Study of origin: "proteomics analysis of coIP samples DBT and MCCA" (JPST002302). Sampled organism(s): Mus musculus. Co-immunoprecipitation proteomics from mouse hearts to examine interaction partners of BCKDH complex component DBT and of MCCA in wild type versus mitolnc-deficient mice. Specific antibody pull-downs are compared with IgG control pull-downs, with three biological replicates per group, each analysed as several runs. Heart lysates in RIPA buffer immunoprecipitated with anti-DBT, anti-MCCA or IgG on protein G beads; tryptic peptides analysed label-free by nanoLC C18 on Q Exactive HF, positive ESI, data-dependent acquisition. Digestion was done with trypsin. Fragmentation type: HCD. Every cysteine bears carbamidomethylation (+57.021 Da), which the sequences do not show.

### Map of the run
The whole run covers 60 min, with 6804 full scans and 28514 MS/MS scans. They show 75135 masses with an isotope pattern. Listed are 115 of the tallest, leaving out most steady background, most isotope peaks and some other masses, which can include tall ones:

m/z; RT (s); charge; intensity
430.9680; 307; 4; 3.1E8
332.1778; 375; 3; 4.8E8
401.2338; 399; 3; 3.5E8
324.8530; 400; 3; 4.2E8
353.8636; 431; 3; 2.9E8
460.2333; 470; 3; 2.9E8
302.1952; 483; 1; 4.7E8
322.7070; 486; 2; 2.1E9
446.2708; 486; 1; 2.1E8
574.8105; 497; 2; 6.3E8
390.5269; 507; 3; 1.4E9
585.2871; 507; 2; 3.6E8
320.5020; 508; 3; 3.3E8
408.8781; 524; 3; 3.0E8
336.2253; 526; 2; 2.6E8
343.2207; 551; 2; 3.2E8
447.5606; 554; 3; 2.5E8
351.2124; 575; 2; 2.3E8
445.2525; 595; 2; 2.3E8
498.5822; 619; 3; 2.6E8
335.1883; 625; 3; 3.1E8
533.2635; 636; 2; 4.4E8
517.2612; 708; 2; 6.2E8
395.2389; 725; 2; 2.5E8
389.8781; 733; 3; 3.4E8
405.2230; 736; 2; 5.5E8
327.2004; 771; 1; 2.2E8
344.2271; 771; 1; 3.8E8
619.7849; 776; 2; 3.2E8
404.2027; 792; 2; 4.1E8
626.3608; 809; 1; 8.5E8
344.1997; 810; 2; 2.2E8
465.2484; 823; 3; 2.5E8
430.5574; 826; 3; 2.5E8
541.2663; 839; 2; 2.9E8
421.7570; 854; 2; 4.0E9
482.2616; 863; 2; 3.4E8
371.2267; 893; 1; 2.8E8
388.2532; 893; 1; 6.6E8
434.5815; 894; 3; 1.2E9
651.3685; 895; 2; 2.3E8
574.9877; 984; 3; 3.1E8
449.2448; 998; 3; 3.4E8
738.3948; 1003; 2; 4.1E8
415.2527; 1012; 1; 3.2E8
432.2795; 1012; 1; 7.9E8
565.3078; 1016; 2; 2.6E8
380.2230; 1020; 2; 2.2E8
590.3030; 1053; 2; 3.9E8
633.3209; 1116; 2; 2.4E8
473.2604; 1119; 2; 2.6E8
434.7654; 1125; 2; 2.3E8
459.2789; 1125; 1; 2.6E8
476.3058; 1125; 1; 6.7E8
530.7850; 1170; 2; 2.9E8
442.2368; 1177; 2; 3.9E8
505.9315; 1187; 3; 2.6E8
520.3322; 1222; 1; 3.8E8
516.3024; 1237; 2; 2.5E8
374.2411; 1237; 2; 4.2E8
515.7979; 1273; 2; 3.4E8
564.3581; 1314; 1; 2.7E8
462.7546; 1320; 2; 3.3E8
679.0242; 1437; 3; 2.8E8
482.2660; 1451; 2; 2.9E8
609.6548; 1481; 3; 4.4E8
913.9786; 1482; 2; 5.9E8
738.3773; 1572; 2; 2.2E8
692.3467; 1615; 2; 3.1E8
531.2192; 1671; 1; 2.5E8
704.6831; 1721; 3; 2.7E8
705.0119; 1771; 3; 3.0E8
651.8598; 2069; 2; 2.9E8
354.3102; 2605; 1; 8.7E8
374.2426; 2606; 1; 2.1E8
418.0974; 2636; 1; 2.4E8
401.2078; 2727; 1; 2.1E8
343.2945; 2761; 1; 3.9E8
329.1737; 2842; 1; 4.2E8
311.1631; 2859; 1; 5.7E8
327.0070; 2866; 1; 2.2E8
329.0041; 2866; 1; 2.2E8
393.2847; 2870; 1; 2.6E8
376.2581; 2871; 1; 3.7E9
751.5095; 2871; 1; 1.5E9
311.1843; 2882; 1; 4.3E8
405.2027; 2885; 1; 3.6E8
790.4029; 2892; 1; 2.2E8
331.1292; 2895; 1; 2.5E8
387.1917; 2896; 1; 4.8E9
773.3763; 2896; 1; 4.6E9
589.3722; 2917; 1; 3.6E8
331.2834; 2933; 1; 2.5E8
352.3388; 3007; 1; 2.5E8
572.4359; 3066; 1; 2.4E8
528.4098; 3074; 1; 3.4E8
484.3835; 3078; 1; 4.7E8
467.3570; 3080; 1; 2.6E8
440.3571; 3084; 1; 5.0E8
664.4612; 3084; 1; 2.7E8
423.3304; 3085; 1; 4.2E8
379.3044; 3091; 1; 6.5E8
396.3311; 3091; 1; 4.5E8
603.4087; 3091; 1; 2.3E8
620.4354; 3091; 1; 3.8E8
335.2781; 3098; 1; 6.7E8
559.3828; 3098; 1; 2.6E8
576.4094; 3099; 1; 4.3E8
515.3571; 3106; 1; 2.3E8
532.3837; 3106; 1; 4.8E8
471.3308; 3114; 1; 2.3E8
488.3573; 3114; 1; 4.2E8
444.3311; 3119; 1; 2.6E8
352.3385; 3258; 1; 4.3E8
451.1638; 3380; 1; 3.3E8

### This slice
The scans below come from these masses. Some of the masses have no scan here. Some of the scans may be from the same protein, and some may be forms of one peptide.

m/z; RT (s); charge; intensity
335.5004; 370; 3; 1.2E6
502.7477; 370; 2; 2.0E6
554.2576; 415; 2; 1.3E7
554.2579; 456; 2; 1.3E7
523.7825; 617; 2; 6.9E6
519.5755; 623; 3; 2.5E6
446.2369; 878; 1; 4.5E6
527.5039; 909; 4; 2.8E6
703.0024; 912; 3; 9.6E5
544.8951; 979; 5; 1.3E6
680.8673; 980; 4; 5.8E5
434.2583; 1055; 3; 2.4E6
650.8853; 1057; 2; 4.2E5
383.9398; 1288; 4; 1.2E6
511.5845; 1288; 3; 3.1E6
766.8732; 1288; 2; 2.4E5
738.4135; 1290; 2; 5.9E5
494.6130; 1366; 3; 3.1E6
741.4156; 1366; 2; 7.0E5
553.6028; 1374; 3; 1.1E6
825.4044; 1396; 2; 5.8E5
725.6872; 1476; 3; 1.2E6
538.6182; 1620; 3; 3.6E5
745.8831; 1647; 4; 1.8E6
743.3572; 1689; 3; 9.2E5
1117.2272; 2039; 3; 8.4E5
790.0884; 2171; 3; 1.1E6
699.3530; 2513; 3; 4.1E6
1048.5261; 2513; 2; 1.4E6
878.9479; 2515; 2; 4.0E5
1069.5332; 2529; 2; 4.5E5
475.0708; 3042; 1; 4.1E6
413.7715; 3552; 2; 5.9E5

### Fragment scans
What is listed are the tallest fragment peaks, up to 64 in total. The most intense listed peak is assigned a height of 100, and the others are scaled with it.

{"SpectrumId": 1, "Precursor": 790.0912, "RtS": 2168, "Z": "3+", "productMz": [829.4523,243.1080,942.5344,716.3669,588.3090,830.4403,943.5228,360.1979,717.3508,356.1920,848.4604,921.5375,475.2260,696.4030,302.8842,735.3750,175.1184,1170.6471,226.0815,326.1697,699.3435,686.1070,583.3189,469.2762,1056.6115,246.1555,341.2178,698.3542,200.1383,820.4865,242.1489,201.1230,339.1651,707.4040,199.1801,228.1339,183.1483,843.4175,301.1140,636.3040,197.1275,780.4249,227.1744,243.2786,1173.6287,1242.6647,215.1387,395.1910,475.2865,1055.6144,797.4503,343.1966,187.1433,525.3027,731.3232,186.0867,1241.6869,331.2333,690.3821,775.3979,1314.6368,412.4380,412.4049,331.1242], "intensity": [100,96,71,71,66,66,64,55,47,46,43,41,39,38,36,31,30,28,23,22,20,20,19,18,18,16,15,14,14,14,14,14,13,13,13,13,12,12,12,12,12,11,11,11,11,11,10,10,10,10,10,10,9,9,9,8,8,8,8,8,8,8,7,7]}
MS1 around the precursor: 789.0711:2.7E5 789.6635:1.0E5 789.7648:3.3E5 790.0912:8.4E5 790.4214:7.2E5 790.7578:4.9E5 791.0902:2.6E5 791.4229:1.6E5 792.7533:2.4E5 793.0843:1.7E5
Likeliest peptide: NQILNLTTDNAN[+0.9840]ILLQIDNAR (40%) / NQILNLTTDNANILLQIDNAR selected as M+1 (40%) / something else (20%)
A deamidated peptide is hard to tell from a heavier isotope of the unmodified one.
Labelled peaks, assuming the first: y1 = 175.1184; internal NA = 186.0867; internal LT-CO = 187.1433; internal LT-H2O = 197.1275; internal IL-CO = 199.1801; internal LN-CO = 200.1383; internal LT = 215.1387; b2-NH3 = 226.0815; internal IL = 227.1744; internal LN = 228.1339; internal QI = 242.1489; b2 = 243.1080; y2 = 246.1555; internal DNA = 301.1140; internal TDN = 331.1242; b3-NH3 = 339.1651; internal ILN = 341.2178; b3 = 356.1920; y3 = 360.1979; b4 = 469.2762; y4 = 475.2260; b5 = 583.3189; y5 = 588.3090; b6 = 696.4030; y6-H2O = 698.3542; y6-NH3 = 699.3435; y6 = 716.3669; b7-NH3 = 780.4249; b7 = 797.4503; y7 = 829.4523; y8 = 942.5344; y9 = 1055.6144; y10 = 1170.6471; y11 = 1241.6869

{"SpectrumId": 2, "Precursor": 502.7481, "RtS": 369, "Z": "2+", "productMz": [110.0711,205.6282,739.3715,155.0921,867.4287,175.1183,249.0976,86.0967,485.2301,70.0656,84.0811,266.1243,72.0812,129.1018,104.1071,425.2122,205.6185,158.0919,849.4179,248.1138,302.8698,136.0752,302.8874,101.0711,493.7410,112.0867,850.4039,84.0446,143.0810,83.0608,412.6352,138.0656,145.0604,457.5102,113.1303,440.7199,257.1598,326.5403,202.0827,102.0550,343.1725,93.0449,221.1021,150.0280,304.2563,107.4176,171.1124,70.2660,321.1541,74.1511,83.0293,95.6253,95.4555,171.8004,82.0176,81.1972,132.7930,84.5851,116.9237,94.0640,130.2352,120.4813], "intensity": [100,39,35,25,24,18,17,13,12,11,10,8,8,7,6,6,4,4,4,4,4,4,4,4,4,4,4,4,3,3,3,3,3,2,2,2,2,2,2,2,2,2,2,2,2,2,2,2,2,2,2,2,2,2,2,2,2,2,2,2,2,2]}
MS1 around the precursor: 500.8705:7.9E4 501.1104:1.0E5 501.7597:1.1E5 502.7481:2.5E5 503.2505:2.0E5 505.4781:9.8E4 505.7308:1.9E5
Likeliest peptide: HQSNISYR (95%)
Labelled peaks: imm(Q-NH3) = 84.0446; imm(L/I) = 86.0967; imm(Q) = 101.0711; imm(H) = 110.0711; imm(R-NH3) = 112.0867; imm(Y) = 136.0752; y1-NH3 = 158.0919; y1 = 175.1183; internal SN = 202.0827; b2-H2O = 248.1138; b2-NH3 = 249.0976; b2 = 266.1243; y2-NH3 = 321.1541; y3 = 425.2122; precursor-H2O++ = 493.7410; y6 = 739.3715; y7-H2O = 849.4179; y7-NH3 = 850.4039; y7 = 867.4287

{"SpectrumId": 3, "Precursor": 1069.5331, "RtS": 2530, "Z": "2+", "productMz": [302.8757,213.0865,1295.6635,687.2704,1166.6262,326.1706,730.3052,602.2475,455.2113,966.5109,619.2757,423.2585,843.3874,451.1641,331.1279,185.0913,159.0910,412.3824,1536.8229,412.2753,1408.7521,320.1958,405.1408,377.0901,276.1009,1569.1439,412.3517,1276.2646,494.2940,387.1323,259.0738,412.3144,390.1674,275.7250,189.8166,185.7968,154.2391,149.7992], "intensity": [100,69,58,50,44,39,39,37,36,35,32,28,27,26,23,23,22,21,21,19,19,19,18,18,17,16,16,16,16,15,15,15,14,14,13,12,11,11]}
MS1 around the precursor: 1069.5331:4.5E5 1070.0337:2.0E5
Likeliest peptide: [+26.0157]-ADLEM[+15.9949]QIESLTEELAYLK (90%)
Labelled peaks: a2 = 185.0913; b2 = 213.0865; internal M[+15.9949]Q = 276.1009; b3 = 326.1706; internal EM[+15.9949]Q-H2O = 387.1323; internal LEM[+15.9949] = 390.1674; internal EM[+15.9949]Q = 405.1408; y3 = 423.2585; b4 = 455.2113; y4 = 494.2940; b5 = 602.2475; b6 = 730.3052; b7 = 843.3874; y8 = 966.5109; y10 = 1166.6262; y11 = 1295.6635; y12 = 1408.7521; y13 = 1536.8229

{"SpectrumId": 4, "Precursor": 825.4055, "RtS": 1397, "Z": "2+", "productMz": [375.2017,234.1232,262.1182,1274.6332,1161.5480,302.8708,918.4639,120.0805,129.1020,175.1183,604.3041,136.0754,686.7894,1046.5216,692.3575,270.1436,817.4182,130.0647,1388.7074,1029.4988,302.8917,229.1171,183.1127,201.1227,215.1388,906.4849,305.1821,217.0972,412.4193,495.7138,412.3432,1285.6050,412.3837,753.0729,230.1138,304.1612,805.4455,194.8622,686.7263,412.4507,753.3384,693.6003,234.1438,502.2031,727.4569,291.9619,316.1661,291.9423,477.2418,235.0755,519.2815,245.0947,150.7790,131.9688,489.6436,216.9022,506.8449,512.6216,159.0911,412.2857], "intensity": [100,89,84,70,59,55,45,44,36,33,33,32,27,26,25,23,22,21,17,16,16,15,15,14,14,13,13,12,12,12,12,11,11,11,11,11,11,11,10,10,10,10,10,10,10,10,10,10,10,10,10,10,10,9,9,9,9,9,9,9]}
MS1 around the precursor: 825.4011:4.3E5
Likeliest peptide: unassigned

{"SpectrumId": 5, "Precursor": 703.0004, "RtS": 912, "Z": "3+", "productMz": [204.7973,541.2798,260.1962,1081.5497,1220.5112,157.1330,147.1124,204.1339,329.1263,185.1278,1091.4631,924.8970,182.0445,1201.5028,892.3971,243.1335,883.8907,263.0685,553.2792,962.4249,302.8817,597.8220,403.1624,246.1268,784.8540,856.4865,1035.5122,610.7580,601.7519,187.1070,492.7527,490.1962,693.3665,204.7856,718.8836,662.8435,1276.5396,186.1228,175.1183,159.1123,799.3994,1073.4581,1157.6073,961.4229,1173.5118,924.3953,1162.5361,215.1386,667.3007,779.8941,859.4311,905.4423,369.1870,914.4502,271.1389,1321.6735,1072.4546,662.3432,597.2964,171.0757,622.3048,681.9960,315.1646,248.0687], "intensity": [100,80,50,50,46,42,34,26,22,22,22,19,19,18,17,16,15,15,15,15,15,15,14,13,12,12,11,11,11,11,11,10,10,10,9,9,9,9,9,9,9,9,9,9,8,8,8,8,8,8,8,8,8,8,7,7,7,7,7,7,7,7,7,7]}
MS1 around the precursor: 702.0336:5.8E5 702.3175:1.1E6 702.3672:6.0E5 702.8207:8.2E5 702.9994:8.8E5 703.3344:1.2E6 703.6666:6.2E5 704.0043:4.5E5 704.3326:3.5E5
Likeliest peptide: DM[+15.9949]QGTHTYTAELDRPDIK (90%)
Labelled peaks: y1 = 147.1124; y2 = 260.1962; b2 = 263.0685; y13++ = 779.8941; y7 = 856.4865; y16-NH3++ = 914.4502; b16++ = 924.3953; y10 = 1157.6073

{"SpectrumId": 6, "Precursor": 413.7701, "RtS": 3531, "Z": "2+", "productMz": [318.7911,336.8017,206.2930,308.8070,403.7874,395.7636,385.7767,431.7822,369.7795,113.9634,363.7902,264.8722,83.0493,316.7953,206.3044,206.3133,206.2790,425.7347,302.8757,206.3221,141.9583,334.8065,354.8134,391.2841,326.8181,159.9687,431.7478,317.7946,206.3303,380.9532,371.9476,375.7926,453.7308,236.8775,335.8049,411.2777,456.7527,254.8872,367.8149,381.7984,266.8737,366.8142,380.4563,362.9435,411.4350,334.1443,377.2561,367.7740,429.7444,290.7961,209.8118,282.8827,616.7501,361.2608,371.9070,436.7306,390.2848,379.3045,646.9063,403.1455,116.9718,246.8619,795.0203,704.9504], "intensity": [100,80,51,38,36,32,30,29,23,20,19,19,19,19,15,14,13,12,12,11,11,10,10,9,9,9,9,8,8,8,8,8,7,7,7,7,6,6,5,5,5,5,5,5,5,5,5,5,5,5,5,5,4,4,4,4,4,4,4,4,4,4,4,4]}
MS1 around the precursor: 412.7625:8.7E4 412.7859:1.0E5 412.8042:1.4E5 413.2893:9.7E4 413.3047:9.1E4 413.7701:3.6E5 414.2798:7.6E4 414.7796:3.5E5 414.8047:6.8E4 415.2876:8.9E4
Likeliest peptide: unassigned

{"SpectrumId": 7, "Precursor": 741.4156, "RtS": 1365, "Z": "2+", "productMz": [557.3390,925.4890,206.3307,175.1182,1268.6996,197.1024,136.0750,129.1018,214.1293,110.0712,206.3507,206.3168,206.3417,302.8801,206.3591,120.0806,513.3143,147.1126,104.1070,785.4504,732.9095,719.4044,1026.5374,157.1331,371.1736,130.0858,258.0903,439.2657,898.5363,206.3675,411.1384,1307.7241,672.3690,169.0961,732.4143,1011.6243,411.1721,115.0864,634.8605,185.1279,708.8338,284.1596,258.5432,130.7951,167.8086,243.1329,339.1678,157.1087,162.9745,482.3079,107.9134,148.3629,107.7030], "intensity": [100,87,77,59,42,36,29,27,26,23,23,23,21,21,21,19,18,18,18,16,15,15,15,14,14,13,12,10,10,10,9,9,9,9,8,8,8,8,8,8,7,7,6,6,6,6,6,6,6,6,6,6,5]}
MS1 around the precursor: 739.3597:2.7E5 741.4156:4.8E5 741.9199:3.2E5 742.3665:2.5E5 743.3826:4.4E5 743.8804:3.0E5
Likeliest peptide: GRPCLILDTPALR (99%)
Labelled peaks: y1-H2O = 157.1087; internal AL-CO = 157.1331; internal PA = 169.0961; y1 = 175.1182; internal AL = 185.1279; b2-NH3 = 197.1024; b2 = 214.1293; internal PC = 258.0903; internal PCL = 371.1736; y4-NH3 = 439.2657; y5 = 557.3390; y11++ = 634.8605; y6 = 672.3690; precursor-H2O++ = 732.4143; precursor-NH3++ = 732.9095; y7 = 785.4504; y8 = 898.5363; b8 = 925.4890; y9 = 1011.6243; b9 = 1026.5374; y11 = 1268.6996; b12 = 1307.7241

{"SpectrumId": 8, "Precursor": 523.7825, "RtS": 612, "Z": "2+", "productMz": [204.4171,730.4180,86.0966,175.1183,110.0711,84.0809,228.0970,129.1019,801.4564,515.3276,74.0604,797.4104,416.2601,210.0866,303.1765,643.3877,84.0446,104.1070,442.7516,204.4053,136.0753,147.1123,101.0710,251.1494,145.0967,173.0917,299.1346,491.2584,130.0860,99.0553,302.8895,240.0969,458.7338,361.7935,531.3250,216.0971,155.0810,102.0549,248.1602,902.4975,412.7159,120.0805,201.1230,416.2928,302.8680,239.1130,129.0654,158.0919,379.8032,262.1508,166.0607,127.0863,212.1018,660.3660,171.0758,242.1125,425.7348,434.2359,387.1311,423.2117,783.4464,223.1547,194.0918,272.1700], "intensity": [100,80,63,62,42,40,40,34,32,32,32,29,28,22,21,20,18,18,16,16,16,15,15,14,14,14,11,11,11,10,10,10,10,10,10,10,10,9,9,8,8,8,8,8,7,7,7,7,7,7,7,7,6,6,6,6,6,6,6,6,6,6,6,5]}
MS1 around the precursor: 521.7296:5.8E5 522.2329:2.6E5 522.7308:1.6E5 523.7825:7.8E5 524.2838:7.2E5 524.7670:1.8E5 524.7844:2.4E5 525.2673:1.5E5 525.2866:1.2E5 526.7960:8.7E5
Likeliest peptide: GSTASQVLQR (99%)
Labelled peaks: imm(T) = 74.0604; imm(Q-NH3) = 84.0446; imm(L/I) = 86.0966; imm(Q) = 101.0710; y1-NH3 = 158.0919; y1 = 175.1183; b3-H2O = 228.0970; b4-H2O = 299.1346; y2 = 303.1765; y3 = 416.2601; y8-H2O++ = 442.7516; y4 = 515.3276; y5 = 643.3877; y6 = 730.4180; y7-H2O = 783.4464; y7 = 801.4564; y8 = 902.4975

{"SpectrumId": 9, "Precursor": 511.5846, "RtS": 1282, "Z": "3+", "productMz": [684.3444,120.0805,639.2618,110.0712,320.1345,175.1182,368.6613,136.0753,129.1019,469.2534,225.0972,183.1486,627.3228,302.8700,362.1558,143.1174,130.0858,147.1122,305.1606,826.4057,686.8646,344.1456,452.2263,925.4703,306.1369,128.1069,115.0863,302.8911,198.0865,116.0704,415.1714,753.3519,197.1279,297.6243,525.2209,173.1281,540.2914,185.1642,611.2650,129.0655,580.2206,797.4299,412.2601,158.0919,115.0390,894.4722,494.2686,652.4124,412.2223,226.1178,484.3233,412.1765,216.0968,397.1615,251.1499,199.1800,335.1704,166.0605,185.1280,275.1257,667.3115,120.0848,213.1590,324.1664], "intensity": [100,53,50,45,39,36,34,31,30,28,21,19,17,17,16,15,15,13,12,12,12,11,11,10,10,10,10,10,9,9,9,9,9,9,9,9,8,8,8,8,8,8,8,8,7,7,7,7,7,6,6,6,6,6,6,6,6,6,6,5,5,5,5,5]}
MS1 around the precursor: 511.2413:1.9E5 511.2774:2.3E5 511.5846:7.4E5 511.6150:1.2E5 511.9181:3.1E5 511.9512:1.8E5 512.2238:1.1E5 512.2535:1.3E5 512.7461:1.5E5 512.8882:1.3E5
Likeliest peptide: SHHYNPLGSAFFR (99%)
Labelled peaks: imm(H) = 110.0712; imm(F) = 120.0805; imm(Y) = 136.0753; y1-NH3 = 158.0919; y1 = 175.1182; internal GSA-H2O = 198.0865; internal GSA = 216.0968; b2 = 225.0972; internal HH = 275.1257; y2-NH3 = 305.1606; b5++ = 320.1345; b3-H2O = 344.1456; b3 = 362.1558; b6++ = 368.6613; internal HYN = 415.1714; y3-NH3 = 452.2263; y3 = 469.2534; b4 = 525.2209; y4 = 540.2914; a5 = 611.2650; y5 = 627.3228; b5 = 639.2618; y6-NH3 = 667.3115; y6 = 684.3444; y7 = 797.4299; y8 = 894.4722

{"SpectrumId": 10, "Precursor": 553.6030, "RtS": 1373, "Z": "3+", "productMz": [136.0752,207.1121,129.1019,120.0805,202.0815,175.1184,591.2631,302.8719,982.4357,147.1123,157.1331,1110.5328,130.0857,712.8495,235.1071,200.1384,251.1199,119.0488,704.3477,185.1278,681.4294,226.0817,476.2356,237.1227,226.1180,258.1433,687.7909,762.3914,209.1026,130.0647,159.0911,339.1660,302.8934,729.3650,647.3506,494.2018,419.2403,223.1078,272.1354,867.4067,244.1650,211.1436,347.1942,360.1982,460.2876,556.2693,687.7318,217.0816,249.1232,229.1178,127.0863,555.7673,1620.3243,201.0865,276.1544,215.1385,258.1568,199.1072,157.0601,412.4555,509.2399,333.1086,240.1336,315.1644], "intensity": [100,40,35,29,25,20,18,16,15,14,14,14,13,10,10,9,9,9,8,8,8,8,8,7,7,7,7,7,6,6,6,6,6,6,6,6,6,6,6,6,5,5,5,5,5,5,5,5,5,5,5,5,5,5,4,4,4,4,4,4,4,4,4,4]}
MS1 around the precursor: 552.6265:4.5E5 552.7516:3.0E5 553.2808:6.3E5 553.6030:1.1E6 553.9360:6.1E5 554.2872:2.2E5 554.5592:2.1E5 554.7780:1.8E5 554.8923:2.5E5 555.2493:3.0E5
Likeliest peptide: AYSNIKDYIDEAEK (99%)
Labelled peaks: y1-H2O = 129.1019; y1-NH3 = 130.0857; imm(Y) = 136.0752; y1 = 147.1123; internal EA = 201.0865; internal SN = 202.0815; a2 = 207.1121; internal ID = 229.1178; b2 = 235.1071; y2-H2O = 258.1433; y2 = 276.1544; internal SNI = 315.1644; y3 = 347.1942; y4 = 476.2356; y9++ = 555.7673; y9++ 13C = 556.2693; y5 = 591.2631; y6 = 704.3477; y12++ = 712.8495; y7 = 867.4067; y8 = 982.4357; y9 = 1110.5328

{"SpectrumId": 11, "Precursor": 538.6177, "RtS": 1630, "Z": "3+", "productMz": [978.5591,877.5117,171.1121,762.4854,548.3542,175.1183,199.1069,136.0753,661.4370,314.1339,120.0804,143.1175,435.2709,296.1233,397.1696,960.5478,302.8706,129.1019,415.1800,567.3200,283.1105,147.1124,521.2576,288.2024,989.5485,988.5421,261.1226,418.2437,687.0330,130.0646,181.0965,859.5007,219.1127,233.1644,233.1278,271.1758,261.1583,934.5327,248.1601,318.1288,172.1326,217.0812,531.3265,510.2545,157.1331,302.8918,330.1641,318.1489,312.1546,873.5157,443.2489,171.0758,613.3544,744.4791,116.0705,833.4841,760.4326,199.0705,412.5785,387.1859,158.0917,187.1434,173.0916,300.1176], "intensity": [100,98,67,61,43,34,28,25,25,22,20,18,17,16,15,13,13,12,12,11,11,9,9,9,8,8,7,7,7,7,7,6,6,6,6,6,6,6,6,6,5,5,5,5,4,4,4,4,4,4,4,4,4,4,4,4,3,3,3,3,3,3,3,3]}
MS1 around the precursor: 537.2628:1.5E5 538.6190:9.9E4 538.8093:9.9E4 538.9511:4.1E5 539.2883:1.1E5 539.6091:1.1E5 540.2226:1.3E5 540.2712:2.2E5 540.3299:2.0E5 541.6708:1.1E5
Likeliest peptide: GLM[+15.9949]YPYIYHVLTK (99%)
Labelled peaks: y2-NH3++ = 116.0705; y1-H2O = 129.1019; imm(Y) = 136.0753; a2 = 143.1175; y1 = 147.1124; b2 = 171.1121; y2 = 248.1601; b3 = 318.1489; y9++ = 567.3200; y6 = 760.4326; y7 = 873.5157

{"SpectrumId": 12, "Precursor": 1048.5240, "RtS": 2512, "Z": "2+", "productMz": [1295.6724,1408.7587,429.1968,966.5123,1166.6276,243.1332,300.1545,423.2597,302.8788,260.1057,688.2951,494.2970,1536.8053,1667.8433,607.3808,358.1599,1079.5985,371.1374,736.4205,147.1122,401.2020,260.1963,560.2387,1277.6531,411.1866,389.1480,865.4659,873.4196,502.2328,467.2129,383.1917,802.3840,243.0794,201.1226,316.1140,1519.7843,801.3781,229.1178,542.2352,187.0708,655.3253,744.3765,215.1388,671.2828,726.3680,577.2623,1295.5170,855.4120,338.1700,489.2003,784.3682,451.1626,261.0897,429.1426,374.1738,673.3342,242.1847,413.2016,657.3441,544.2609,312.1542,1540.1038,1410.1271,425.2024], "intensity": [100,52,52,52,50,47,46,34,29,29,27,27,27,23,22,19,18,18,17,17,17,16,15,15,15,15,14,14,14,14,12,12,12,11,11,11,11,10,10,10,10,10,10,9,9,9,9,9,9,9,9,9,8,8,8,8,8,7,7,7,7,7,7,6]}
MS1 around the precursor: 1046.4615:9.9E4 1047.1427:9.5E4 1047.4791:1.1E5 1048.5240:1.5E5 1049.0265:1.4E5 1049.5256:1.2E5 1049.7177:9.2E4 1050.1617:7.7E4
Relative to scan 3, this peptide measures about 42.02 Da lighter. Recurring here: that scan's y3, y4, y8, y10, y11, y12 and y13. Moved by the same mass: scan 3's b5 to 560.2387, b6 to 688.2951, b7 to 801.3781.
Likeliest peptide: ADLEMQIESLTEELAYLK (99%)
Labelled peaks: y1 = 147.1122; b2 = 187.0708; internal SL = 201.1226; internal LT = 215.1388; internal DL = 229.1178; y2-H2O = 242.1847; internal EM-H2O = 243.0794; internal LE = 243.1332; internal MQ = 260.1057; y2 = 260.1963; internal EM = 261.0897; b3 = 300.1545; internal DLE = 358.1599; internal EMQ-H2O = 371.1374; internal LEM = 374.1738; internal EMQ = 389.1480; a4 = 401.2020; b4-H2O = 411.1866; y3 = 423.2597; b4 = 429.1968; internal DLEM = 489.2003; y4 = 494.2970; internal LEMQ = 502.2328; b5 = 560.2387; y5 = 607.3808; b6 = 688.2951; y6 = 736.4205; b7 = 801.3781; y7 = 865.4659; y8 = 966.5123; y9 = 1079.5985; y10 = 1166.6276; y11-H2O = 1277.6531; y11 = 1295.6724; y12 = 1408.7587; y13-NH3 = 1519.7843; y13 = 1536.8053; y14 = 1667.8433

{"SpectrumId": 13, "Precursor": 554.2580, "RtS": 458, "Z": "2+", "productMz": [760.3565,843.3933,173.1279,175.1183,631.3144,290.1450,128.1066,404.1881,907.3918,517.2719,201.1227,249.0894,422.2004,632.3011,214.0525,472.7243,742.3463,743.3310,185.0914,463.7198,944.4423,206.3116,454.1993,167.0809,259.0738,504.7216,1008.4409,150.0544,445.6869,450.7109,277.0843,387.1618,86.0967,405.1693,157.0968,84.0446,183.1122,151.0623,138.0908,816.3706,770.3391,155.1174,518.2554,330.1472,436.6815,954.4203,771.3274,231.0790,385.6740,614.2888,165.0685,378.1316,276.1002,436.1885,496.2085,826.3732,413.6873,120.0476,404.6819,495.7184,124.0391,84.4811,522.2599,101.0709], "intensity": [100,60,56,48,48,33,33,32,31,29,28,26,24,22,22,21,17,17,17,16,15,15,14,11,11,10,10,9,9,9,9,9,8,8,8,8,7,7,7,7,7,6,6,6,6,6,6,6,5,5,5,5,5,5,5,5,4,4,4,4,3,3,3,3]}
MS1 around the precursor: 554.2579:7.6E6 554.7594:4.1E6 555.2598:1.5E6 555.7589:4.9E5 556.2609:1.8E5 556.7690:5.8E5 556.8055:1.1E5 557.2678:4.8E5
Likeliest peptide: VTM[+15.9949]Q[+0.9840]NLNN[+0.9840]R (75%) / VTM[+15.9949]QN[+0.9840]LNN[+0.9840]R (20%)
These differ only in where the modification sits.
Labelled peaks, assuming the first: imm(L/I) = 86.0967; a2 = 173.1279; y1 = 175.1183; b2-H2O = 183.1122; b2 = 201.1227; internal TM[+15.9949]-H2O = 231.0790; internal TM[+15.9949] = 249.0894; internal M[+15.9949]Q[+0.9840] = 277.0843; y2 = 290.1450; b3-H2O = 330.1472; internal TM[+15.9949]Q[+0.9840] = 378.1316; y3-NH3 = 387.1618; y3 = 404.1881; y7-CH4SO++ = 422.2004; y7-NH3++ = 445.6869; y7++ = 454.1993; y8-CH4SO++ = 472.7243; y8-H2O++ = 495.7184; y8-NH3++ = 496.2085; y8++ = 504.7216; y4 = 517.2719; precursor-CH4SO++ = 522.2599; y5-NH3 = 614.2888; y5 = 631.3144; y6-NH3 = 743.3310; y6 = 760.3565; y7-CH4SO = 843.3933; y7 = 907.3918; y8-CH4SO = 944.4423; y8 = 1008.4409

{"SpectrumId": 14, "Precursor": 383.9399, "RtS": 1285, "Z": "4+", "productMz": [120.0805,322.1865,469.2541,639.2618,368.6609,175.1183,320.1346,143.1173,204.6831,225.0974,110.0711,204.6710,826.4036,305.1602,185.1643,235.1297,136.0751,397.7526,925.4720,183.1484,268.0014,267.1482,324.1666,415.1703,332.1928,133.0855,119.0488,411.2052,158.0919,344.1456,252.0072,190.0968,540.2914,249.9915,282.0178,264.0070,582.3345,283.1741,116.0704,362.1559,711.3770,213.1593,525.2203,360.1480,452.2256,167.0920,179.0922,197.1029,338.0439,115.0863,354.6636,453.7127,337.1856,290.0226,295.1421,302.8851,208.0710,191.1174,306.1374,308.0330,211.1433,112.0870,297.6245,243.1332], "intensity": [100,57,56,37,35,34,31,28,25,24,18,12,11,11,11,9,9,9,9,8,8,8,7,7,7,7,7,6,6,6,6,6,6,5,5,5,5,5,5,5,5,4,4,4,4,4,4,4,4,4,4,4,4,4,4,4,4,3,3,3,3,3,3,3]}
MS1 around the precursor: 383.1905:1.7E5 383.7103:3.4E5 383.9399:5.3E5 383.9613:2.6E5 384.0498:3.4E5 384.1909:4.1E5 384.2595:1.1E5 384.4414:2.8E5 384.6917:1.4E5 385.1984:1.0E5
Same neutral mass as scan 9, in a different charge state and at about the same time. Shared peaks include that scan's b3, b4, b5, b5++, b6++, y1, y3 and y4.
Likeliest peptide: SHHYNPLGSAFFR (99%)
Labelled peaks: imm(H) = 110.0711; imm(R-NH3) = 112.0870; imm(F) = 120.0805; imm(Y) = 136.0751; y1-NH3 = 158.0919; y1 = 175.1183; internal PL-CO = 183.1484; a2 = 197.1029; internal PL = 211.1433; b2 = 225.0974; y3++ = 235.1297; internal FF-CO = 267.1482; internal FF = 295.1421; y2-NH3 = 305.1602; b5++ = 320.1346; y2 = 322.1865; b3-H2O = 344.1456; b6-NH3++ = 360.1480; b3 = 362.1559; b6++ = 368.6609; internal HYN = 415.1703; y3-NH3 = 452.2256; b8++ = 453.7127; y3 = 469.2541; b4 = 525.2203; y4 = 540.2914; b5 = 639.2618

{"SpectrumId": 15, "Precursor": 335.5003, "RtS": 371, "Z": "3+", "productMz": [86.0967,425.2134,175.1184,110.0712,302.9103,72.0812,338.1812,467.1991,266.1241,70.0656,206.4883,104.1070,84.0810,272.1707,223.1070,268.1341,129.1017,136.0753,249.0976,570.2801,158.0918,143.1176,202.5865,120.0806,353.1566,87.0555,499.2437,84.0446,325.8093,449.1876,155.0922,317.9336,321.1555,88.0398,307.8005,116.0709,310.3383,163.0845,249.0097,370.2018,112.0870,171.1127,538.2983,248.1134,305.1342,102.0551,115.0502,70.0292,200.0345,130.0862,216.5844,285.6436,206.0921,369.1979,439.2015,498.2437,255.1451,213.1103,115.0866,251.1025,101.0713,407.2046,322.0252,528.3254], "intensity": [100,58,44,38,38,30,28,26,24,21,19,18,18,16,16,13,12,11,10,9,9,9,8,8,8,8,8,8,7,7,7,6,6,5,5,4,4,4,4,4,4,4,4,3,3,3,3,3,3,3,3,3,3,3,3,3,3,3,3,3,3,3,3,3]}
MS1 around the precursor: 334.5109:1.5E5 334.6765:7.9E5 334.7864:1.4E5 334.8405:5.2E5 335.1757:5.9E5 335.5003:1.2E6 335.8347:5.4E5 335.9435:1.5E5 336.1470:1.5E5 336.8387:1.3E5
The same neutral mass as scan 2, in a different charge state and at about the same time. The peaks in common include that scan's b2, y1 and y3.
Likeliest peptide: HQSNISYR (99%)
Labelled peaks: imm(Q-NH3) = 84.0446; imm(L/I) = 86.0967; imm(N) = 87.0555; imm(Q) = 101.0713; imm(H) = 110.0712; imm(R-NH3) = 112.0870; imm(Y) = 136.0753; y1-NH3 = 158.0918; y1 = 175.1184; y3++ = 213.1103; internal SY-CO = 223.1070; b2-H2O = 248.1134; b2-NH3 = 249.0976; internal SY = 251.1025; b2 = 266.1241; y2-NH3 = 321.1555; y2 = 338.1812; b3 = 353.1566; y3-H2O = 407.2046; y3 = 425.2134; a4 = 439.2015; b4-H2O = 449.1876; b4 = 467.1991; y4 = 538.2983

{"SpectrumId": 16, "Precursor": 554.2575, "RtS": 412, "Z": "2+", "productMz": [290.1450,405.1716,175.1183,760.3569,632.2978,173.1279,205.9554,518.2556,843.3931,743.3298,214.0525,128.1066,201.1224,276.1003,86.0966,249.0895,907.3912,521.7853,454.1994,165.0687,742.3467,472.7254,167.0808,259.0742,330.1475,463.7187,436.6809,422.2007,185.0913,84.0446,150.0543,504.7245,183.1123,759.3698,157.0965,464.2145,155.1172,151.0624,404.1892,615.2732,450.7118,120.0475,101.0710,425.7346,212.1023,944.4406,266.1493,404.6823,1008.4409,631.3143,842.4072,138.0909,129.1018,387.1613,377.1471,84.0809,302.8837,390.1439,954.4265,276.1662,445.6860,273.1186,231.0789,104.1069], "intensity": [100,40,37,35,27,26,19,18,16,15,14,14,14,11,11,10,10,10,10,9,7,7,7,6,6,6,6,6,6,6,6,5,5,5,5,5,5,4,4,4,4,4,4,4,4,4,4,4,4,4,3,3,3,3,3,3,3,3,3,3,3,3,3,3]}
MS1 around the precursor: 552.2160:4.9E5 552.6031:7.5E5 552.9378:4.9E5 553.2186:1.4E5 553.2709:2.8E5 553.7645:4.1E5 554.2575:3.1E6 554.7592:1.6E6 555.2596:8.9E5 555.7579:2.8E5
Likeliest peptide: VTM[+15.9949]QNLN[+0.9840]N[+0.9840]R (98%)
Labelled peaks: imm(Q-NH3) = 84.0446; imm(L/I) = 86.0966; imm(Q) = 101.0710; a2 = 173.1279; y1 = 175.1183; b2-H2O = 183.1123; b2 = 201.1224; internal TM[+15.9949]-H2O = 231.0789; internal TM[+15.9949] = 249.0895; y2-NH3 = 273.1186; internal M[+15.9949]Q = 276.1003; y2 = 290.1450; b3-H2O = 330.1475; internal TM[+15.9949]Q = 377.1471; y3-H2O = 387.1613; internal M[+15.9949]QN = 390.1439; y3 = 405.1716; y7-CH4SO++ = 422.2007; y7-NH3++ = 445.6860; y7++ = 454.1994; y8-CH4SO++ = 472.7254; y8++ = 504.7245; y4 = 518.2556; y5-NH3 = 615.2732; y5 = 632.2978; y6-NH3 = 743.3298; y6 = 760.3569; y7-CH4SO = 843.3931; y7 = 907.3912; y8-CH4SO = 944.4406; y8 = 1008.4409

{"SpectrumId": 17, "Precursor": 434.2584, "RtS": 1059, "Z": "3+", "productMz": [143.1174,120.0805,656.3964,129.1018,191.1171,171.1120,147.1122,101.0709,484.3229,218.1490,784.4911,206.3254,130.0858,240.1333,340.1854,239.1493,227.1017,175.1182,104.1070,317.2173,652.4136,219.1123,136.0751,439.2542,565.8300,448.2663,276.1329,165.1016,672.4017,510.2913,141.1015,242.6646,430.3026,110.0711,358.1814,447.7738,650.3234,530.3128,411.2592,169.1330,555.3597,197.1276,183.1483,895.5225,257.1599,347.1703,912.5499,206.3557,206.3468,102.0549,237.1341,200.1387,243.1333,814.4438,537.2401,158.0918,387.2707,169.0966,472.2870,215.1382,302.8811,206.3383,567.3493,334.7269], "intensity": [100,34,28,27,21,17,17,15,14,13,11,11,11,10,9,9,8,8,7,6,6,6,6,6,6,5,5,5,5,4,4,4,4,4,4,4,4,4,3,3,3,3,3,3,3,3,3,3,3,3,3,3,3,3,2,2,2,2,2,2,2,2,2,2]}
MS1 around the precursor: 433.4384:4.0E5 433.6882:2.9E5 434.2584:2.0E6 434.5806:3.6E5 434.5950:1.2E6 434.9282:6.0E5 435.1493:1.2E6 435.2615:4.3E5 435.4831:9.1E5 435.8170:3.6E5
Likeliest peptide: GIAFQKPEIVAK (99%)
Labelled peaks: imm(Q) = 101.0709; imm(E) = 102.0549; imm(F) = 120.0805; y1-H2O = 129.1018; y1-NH3 = 130.0858; a2 = 143.1174; y1 = 147.1122; b2 = 171.1120; internal AF-CO = 191.1171; y2-H2O = 200.1387; internal EI-CO = 215.1382; y2 = 218.1490; internal AF = 219.1123; internal PE = 227.1017; internal EI = 243.1333; internal QK = 257.1599; internal FQ = 276.1329; y3 = 317.2173; internal PEI = 340.1854; internal AFQ = 347.1703; y4 = 430.3026; internal PEIV = 439.2542; y8-H2O++ = 447.7738; y8-NH3++ = 448.2663; internal PEIVA = 510.2913; y9++ = 530.3128; y10++ = 565.8300; y6 = 656.3964; y7 = 784.4911; y8-NH3 = 895.5225; y8 = 912.5499

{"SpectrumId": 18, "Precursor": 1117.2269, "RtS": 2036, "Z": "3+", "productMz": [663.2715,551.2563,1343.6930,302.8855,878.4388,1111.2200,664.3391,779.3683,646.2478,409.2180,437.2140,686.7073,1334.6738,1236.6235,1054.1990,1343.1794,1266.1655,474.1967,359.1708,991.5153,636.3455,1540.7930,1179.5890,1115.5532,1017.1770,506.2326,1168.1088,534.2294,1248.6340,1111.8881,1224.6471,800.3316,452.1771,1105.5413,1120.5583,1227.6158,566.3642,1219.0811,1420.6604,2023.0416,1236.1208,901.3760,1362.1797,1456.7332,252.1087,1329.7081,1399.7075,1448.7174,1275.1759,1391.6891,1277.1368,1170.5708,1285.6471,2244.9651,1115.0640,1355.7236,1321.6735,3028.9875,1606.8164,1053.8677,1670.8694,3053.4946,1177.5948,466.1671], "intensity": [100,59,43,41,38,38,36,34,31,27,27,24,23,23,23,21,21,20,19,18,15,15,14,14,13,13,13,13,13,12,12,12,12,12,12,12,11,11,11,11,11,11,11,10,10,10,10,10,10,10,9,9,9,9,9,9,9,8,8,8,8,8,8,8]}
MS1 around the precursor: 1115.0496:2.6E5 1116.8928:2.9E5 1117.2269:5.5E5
Likeliest peptide: LGEHNIDVLEGGEQFIDAEKIIRHPDYNK (90%)
Labelled peaks: a4 = 409.2180; b4 = 437.2140; b5-NH3 = 534.2294; b5 = 551.2563; a6 = 636.3455; b6 = 664.3391; b7 = 779.3683; b8 = 878.4388; b9 = 991.5153; precursor-H2O+++ = 1111.2200; y19++ = 1115.5532; b10 = 1120.5583; b11 = 1177.5948; y21-H2O++ = 1227.6158; y21++ = 1236.6235; y22-H2O++ = 1277.1368; y23-H2O++ = 1334.6738; y23++ = 1343.6930; y24-NH3++ = 1391.6891; y25-NH3++ = 1448.7174

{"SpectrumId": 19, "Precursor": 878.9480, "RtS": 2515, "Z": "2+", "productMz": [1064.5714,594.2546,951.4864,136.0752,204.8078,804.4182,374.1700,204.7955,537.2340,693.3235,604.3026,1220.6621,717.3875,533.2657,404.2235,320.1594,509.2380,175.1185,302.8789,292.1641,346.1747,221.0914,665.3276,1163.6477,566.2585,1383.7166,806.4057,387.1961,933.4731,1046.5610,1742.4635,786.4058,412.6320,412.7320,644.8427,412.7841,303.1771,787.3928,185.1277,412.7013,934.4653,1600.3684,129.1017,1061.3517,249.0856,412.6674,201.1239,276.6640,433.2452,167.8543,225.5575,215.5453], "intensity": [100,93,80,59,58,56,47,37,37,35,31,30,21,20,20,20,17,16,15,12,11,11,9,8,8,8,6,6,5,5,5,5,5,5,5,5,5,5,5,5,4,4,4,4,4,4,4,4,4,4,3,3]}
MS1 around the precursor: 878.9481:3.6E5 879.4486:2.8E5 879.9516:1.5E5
Likeliest peptide: [-17.0265]-QYVYGVLFSLAETQR (99%)
Labelled peaks: imm(Y) = 136.0752; y1 = 175.1185; internal LA = 185.1277; internal SL = 201.1239; internal YG = 221.0914; y2 = 303.1771; internal VYG = 320.1594; a3 = 346.1747; b3 = 374.1700; y3-NH3 = 387.1961; y3 = 404.2235; internal YGVL = 433.2452; a4 = 509.2380; y4 = 533.2657; b4 = 537.2340; a5 = 566.2585; b5 = 594.2546; y5 = 604.3026; a6 = 665.3276; b6 = 693.3235; y6 = 717.3875; y7-H2O = 786.4058; y7-NH3 = 787.3928; y7 = 804.4182; b7 = 806.4057; y8-H2O = 933.4731; y8-NH3 = 934.4653; y8 = 951.4864; y9-H2O = 1046.5610; y9 = 1064.5714; y10 = 1163.6477; y11 = 1220.6621; y12 = 1383.7166

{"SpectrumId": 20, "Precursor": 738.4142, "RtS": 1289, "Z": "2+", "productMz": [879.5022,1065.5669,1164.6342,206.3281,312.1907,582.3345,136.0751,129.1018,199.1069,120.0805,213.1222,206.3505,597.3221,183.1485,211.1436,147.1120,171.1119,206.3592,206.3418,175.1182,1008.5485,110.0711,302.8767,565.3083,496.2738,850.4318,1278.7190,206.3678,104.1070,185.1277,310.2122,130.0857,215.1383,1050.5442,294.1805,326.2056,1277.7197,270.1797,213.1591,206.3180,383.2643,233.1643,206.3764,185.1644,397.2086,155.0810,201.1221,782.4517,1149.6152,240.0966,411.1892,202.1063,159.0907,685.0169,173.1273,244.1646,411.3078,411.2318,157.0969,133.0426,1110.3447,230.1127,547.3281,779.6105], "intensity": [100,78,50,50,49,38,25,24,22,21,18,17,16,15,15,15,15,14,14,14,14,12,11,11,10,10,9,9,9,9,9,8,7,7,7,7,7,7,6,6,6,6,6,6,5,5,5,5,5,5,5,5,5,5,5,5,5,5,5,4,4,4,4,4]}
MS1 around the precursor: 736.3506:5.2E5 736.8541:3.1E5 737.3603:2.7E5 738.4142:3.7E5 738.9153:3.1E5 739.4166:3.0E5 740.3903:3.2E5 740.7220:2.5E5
Likeliest peptide: TPIVGQ[+0.9840]PSIPGGPVR (99%)
Labelled peaks: internal VG-CO = 129.1018; internal PG = 155.0810; internal VG = 157.0969; a2 = 171.1119; internal SI-CO = 173.1273; y1 = 175.1182; internal PI-CO = 183.1485; internal IV-CO = 185.1644; b2 = 199.1069; internal SI = 201.1221; internal PI = 211.1436; internal IV = 213.1591; internal IVG = 270.1797; b3-H2O = 294.1805; internal PIV = 310.2122; b3 = 312.1907; y4-NH3 = 411.2318; internal PIVGQ[+0.9840] = 496.2738; y6-NH3 = 565.3083; y6 = 582.3345; b6 = 597.3221; y8 = 782.4517; y9 = 879.5022; y10 = 1008.5485; y11 = 1065.5669; y12 = 1164.6342; y13 = 1277.7197; y13 13C = 1278.7190

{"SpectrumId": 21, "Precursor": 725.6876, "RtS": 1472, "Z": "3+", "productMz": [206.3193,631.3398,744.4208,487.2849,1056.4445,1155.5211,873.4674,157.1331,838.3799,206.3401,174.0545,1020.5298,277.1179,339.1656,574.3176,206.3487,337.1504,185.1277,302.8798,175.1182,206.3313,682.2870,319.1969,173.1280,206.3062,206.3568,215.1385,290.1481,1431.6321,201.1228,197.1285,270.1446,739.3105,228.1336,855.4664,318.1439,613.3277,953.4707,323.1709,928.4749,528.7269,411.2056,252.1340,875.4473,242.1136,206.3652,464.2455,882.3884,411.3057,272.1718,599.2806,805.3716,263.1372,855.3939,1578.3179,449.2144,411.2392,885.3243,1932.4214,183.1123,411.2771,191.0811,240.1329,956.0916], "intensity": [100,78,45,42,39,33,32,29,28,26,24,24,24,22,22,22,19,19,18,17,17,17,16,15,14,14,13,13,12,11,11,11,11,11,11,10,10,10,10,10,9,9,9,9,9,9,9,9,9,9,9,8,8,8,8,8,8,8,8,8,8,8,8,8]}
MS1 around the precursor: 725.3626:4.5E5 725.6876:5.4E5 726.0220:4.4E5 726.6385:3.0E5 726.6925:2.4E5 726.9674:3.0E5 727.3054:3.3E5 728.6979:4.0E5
Likeliest peptide: SSNAGHQGVW[+31.9898]VFEIGSPATAK (90%)
Labelled peaks: y2-NH3 = 201.1228; internal GSP = 242.1136; internal PAT-H2O = 252.1340; internal PAT = 270.1446; y3 = 319.1969; y5 = 487.2849; b10++ = 528.7269; y6 = 574.3176; y7-H2O = 613.3277; y7 = 631.3398; b7 = 682.2870; b8 = 739.3105; y8 = 744.4208; b9 = 838.3799; y9-H2O = 855.4664; y9 = 873.4674; y10 = 1020.5298; b10 = 1056.4445; b11 = 1155.5211; b13 = 1431.6321

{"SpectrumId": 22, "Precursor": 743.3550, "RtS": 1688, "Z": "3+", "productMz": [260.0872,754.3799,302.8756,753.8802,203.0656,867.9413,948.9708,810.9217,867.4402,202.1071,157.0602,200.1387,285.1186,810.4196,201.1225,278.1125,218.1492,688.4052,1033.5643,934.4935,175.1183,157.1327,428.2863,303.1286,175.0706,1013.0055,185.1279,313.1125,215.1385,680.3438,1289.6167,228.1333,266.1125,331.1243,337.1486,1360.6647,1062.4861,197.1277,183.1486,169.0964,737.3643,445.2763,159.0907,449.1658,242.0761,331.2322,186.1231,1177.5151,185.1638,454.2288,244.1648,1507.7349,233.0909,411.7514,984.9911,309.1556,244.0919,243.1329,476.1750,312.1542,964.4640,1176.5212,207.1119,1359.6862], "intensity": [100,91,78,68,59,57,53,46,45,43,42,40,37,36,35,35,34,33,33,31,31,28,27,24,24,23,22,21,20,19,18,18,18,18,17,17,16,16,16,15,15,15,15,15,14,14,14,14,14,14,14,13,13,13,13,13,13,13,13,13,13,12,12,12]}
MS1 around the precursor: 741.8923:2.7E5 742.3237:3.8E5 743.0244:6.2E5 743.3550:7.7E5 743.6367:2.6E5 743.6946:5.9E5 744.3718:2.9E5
Likeliest peptide: SN[+0.9840]GAYNIFANDRESIENLAK selected as M+1 (90%)
Labelled peaks: a2 = 175.0706; y2-H2O = 200.1387; y2-NH3 = 201.1225; b2 = 203.0656; y2 = 218.1492; b3-H2O = 242.0761; internal N[+0.9840]GA = 244.0919; b3 = 260.0872; a4 = 303.1286; b4-H2O = 313.1125; b4 = 331.1243; y3 = 331.2322; y4 = 445.2763; b5-H2O = 476.1750; y12++ = 680.3438; y13++ = 753.8802; y13++ 13C = 754.3799; y14++ = 810.4196; y14++ 13C = 810.9217; y15++ = 867.4402; y15++ 13C = 867.9413; y16++ = 948.9708; y18++ = 1013.0055; y12 = 1359.6862

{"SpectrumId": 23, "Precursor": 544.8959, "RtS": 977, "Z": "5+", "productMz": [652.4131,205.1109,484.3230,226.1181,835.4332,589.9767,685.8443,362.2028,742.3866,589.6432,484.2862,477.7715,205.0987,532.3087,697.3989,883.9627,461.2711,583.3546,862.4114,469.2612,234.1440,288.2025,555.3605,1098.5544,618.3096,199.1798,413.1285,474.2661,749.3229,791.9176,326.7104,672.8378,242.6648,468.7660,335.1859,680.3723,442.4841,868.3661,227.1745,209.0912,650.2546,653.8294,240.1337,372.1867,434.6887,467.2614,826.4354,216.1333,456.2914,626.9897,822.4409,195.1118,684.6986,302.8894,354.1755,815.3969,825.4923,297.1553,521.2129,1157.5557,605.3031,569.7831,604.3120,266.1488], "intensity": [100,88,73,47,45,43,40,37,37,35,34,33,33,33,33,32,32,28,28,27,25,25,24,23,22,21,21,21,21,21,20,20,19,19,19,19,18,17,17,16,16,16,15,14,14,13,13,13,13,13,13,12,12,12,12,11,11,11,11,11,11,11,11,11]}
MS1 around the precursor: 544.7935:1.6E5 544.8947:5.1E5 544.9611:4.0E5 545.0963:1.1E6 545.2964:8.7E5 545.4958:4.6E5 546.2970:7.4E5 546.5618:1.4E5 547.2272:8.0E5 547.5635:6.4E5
Likeliest peptide: KGQGIVNKEPSVIGRPDFEHAVGASK (99%)
Labelled peaks: y2-H2O = 216.1333; y2 = 234.1440; b3-NH3 = 297.1553; y7++ = 335.1859; y10+++ = 354.1755; y4 = 362.2028; internal NKE = 372.1867; a5 = 456.2914; y5 = 461.2711; b5-NH3 = 467.2614; b9-H2O++ = 468.7660; b9-NH3++ = 469.2612; b9++ = 477.7715; b5 = 484.2862; y6 = 532.3087; a6 = 555.3605; b6 = 583.3546; y17+++ = 589.6432; y17+++ 13C = 589.9767; b7-NH3 = 680.3723; b19+++ = 684.6986; y13++ = 685.8443; b7 = 697.3989; y14++ = 742.3866; y15++ = 791.9176; b8 = 825.4923; y16-H2O++ = 826.4354; y16++ = 835.4332; y17++ = 883.9627; y11 = 1157.5557

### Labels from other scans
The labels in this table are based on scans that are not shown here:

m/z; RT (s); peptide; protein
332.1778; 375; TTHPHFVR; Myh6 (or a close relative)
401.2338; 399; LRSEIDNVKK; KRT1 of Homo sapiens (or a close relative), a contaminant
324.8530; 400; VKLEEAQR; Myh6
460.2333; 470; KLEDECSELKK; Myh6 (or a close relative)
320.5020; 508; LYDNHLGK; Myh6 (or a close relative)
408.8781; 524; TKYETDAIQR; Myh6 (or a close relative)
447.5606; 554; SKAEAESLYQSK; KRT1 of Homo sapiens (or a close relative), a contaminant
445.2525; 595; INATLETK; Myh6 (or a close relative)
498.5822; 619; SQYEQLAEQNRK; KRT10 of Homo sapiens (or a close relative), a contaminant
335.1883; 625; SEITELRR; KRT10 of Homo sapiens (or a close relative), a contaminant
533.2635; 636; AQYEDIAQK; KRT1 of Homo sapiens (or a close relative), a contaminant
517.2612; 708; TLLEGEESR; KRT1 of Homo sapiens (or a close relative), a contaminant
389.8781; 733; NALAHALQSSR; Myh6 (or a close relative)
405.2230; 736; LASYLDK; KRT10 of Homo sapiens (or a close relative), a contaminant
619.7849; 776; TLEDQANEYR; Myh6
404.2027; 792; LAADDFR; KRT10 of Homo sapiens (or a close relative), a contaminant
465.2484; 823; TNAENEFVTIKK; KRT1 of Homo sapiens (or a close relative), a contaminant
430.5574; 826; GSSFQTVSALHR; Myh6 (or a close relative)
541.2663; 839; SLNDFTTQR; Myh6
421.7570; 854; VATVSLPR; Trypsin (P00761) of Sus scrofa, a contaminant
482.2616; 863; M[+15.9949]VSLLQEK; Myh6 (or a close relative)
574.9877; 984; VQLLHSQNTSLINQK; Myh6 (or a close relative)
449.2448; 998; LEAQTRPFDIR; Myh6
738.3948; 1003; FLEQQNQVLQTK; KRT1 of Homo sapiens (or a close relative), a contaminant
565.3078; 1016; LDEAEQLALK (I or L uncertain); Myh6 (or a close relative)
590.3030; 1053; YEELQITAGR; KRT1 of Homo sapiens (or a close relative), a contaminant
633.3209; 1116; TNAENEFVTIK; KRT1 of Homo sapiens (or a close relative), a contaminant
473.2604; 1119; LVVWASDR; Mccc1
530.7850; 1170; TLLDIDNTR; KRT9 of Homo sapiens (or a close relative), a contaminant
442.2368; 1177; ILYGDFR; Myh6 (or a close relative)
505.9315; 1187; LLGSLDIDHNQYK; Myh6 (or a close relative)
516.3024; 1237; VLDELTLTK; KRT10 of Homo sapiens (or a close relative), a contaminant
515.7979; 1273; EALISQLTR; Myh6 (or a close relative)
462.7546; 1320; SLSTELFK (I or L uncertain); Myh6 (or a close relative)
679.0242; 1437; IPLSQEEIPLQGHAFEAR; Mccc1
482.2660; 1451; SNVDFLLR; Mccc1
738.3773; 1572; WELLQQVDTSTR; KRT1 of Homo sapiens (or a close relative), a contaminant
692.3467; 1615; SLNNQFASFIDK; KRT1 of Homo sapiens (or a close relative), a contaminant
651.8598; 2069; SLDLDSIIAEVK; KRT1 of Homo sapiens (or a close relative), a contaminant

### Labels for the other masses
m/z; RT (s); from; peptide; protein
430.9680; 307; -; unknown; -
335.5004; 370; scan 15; HQSNISYR; Nebl
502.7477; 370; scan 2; HQSNISYR; Nebl
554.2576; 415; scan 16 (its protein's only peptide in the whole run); VTM[+15.9949]QNLN[+0.9840]N[+0.9840]R; Krt28 (or a close relative), a contaminant (rests on one peptide)
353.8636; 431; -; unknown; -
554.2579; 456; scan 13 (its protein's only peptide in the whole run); VTM[+15.9949]Q[+0.9840]NLNN[+0.9840]R (site uncertain); Krt28 (or a close relative), a contaminant (rests on one peptide)
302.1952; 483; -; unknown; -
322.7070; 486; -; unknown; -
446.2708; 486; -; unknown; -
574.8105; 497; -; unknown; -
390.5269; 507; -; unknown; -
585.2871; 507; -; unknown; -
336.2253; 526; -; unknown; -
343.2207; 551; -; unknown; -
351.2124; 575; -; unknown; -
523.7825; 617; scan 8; GSTASQVLQR; Slc25a3
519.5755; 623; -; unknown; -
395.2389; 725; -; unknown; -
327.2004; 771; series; probably a PEG-type polymer or detergent, one of a series 44.026 Da apart in neutral mass; -
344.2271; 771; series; probably a PEG-type polymer or detergent, one of a series 44.026 Da apart in neutral mass; -
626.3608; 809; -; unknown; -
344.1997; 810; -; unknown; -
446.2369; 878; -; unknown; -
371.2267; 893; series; probably a PEG-type polymer or detergent, one of a series 44.026 Da apart in neutral mass; -
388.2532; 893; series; probably a PEG-type polymer or detergent, one of a series 44.026 Da apart in neutral mass; -
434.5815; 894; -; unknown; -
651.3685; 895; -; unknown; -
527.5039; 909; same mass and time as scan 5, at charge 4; DM[+15.9949]QGTHTYTAELDRPDIK; Nebl
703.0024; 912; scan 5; DM[+15.9949]QGTHTYTAELDRPDIK; Nebl
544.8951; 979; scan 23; KGQGIVNKEPSVIGRPDFEHAVGASK; Nebl
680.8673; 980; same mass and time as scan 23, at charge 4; KGQGIVNKEPSVIGRPDFEHAVGASK; Nebl
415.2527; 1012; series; probably a PEG-type polymer or detergent, one of a series 44.026 Da apart in neutral mass; -
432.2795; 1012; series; probably a PEG-type polymer or detergent, one of a series 44.026 Da apart in neutral mass; -
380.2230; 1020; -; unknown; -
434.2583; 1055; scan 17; GIAFQKPEIVAK; Lama2
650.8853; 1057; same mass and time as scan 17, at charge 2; GIAFQKPEIVAK; Lama2
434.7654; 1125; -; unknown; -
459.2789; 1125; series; probably a PEG-type polymer or detergent, one of a series 44.026 Da apart in neutral mass; -
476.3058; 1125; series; probably a PEG-type polymer or detergent, one of a series 44.026 Da apart in neutral mass; -
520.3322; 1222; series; probably a PEG-type polymer or detergent, one of a series 44.026 Da apart in neutral mass; -
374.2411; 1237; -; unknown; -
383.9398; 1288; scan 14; SHHYNPLGSAFFR; Nebl
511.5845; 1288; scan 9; SHHYNPLGSAFFR; Nebl
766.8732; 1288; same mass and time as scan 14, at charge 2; SHHYNPLGSAFFR; Nebl
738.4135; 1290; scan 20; TPIVGQ[+0.9840]PSIPGGPVR; AHSG of Bos taurus, a contaminant
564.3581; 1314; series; probably a PEG-type polymer or detergent, one of a series 44.026 Da apart in neutral mass; -
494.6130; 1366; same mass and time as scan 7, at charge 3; GRPCLILDTPALR; Nebl
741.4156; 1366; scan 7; GRPCLILDTPALR; Nebl
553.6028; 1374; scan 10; AYSNIKDYIDEAEK; Lama2
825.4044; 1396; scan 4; unknown; -
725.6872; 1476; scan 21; SSNAGHQGVW[+31.9898]VFEIGSPATAK; Nid1
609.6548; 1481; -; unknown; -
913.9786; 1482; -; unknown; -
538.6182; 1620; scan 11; GLM[+15.9949]YPYIYHVLTK; Fam120c
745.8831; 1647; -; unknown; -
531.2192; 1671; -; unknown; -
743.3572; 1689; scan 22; SN[+0.9840]GAYNIFANDRESIENLAK selected as M+1; Nid1
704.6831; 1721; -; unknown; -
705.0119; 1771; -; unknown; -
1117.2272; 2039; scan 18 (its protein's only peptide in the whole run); LGEHNIDVLEGGEQFIDAEKIIRHPDYNK; RIKEN cDNA 1810009J06 gene (Q9CPN7) (rests on one peptide)
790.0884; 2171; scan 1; NQILNLTTDNAN[+0.9840]ILLQIDNAR (only a guess); KRT10 of Homo sapiens (or a close relative), a contaminant, if the peptide is right
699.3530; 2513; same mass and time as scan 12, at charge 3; ADLEMQIESLTEELAYLK; KRT10 of Homo sapiens (or a close relative), a contaminant
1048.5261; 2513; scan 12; ADLEMQIESLTEELAYLK; KRT10 of Homo sapiens (or a close relative), a contaminant
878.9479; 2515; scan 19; [-17.0265]-QYVYGVLFSLAETQR; Fam120c
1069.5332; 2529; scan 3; [+26.0157]-ADLEM[+15.9949]QIESLTEELAYLK; KRT10 of Homo sapiens (or a close relative), a contaminant
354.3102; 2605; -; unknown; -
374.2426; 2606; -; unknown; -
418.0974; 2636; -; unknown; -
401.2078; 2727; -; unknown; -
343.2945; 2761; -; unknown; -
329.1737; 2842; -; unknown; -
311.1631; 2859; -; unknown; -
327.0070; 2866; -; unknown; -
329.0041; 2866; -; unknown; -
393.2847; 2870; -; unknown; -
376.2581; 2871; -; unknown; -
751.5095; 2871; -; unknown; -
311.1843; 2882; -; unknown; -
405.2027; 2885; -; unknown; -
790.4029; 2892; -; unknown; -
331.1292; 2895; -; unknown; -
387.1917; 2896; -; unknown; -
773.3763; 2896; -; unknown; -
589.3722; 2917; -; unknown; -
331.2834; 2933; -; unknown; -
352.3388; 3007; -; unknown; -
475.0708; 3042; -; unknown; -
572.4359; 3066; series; probably a PEG-type polymer or detergent, one of a series 44.026 Da apart in neutral mass; -
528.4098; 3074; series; probably a PEG-type polymer or detergent, one of a series 44.026 Da apart in neutral mass; -
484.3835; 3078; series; probably a PEG-type polymer or detergent, one of a series 44.026 Da apart in neutral mass; -
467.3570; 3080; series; probably a PEG-type polymer or detergent, one of a series 44.026 Da apart in neutral mass; -
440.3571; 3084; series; probably a PEG-type polymer or detergent, one of a series 44.026 Da apart in neutral mass; -
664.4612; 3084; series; probably a PEG-type polymer or detergent, one of a series 44.026 Da apart in neutral mass; -
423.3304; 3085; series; probably a PEG-type polymer or detergent, one of a series 44.026 Da apart in neutral mass; -
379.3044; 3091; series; probably a PEG-type polymer or detergent, one of a series 44.026 Da apart in neutral mass; -
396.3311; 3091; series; probably a PEG-type polymer or detergent, one of a series 44.026 Da apart in neutral mass; -
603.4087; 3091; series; probably a PEG-type polymer or detergent, one of a series 44.026 Da apart in neutral mass; -
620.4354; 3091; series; probably a PEG-type polymer or detergent, one of a series 44.026 Da apart in neutral mass; -
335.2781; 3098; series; probably a PEG-type polymer or detergent, one of a series 44.026 Da apart in neutral mass; -
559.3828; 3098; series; probably a PEG-type polymer or detergent, one of a series 44.026 Da apart in neutral mass; -
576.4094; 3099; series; probably a PEG-type polymer or detergent, one of a series 44.026 Da apart in neutral mass; -
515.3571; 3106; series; probably a PEG-type polymer or detergent, one of a series 44.026 Da apart in neutral mass; -
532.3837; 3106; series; probably a PEG-type polymer or detergent, one of a series 44.026 Da apart in neutral mass; -
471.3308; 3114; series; probably a PEG-type polymer or detergent, one of a series 44.026 Da apart in neutral mass; -
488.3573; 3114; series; probably a PEG-type polymer or detergent, one of a series 44.026 Da apart in neutral mass; -
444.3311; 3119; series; probably a PEG-type polymer or detergent, one of a series 44.026 Da apart in neutral mass; -
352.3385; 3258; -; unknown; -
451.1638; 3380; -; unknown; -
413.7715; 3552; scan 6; unknown; -

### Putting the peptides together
- Scans 2, 5, 7, 9, 14, 15 and 23: 5 peptides of Nebulette (Nebl, B7ZCI2). These scans cover residues 157-164, 166-183, 199-224, 243-255 and 759-771 of its 1014 residues.
- Scans 10 and 17: 2 peptides of Laminin subunit alpha-2 (Lama2, Q60675). These scans cover residues 1205-1216 and 1923-1936 of its 3118 residues.
- Scans 11 and 19: 2 peptides of Constitutive coactivator of PPAR-gamma-like protein 2 (Fam120c, Q8C3F2). These scans cover residues 613-625 and 654-668 of its 1091 residues.
- Scans 21 and 22: 2 peptides of Nidogen-1 (Nid1, P10493). These scans cover residues 232-272 of its 1245 residues.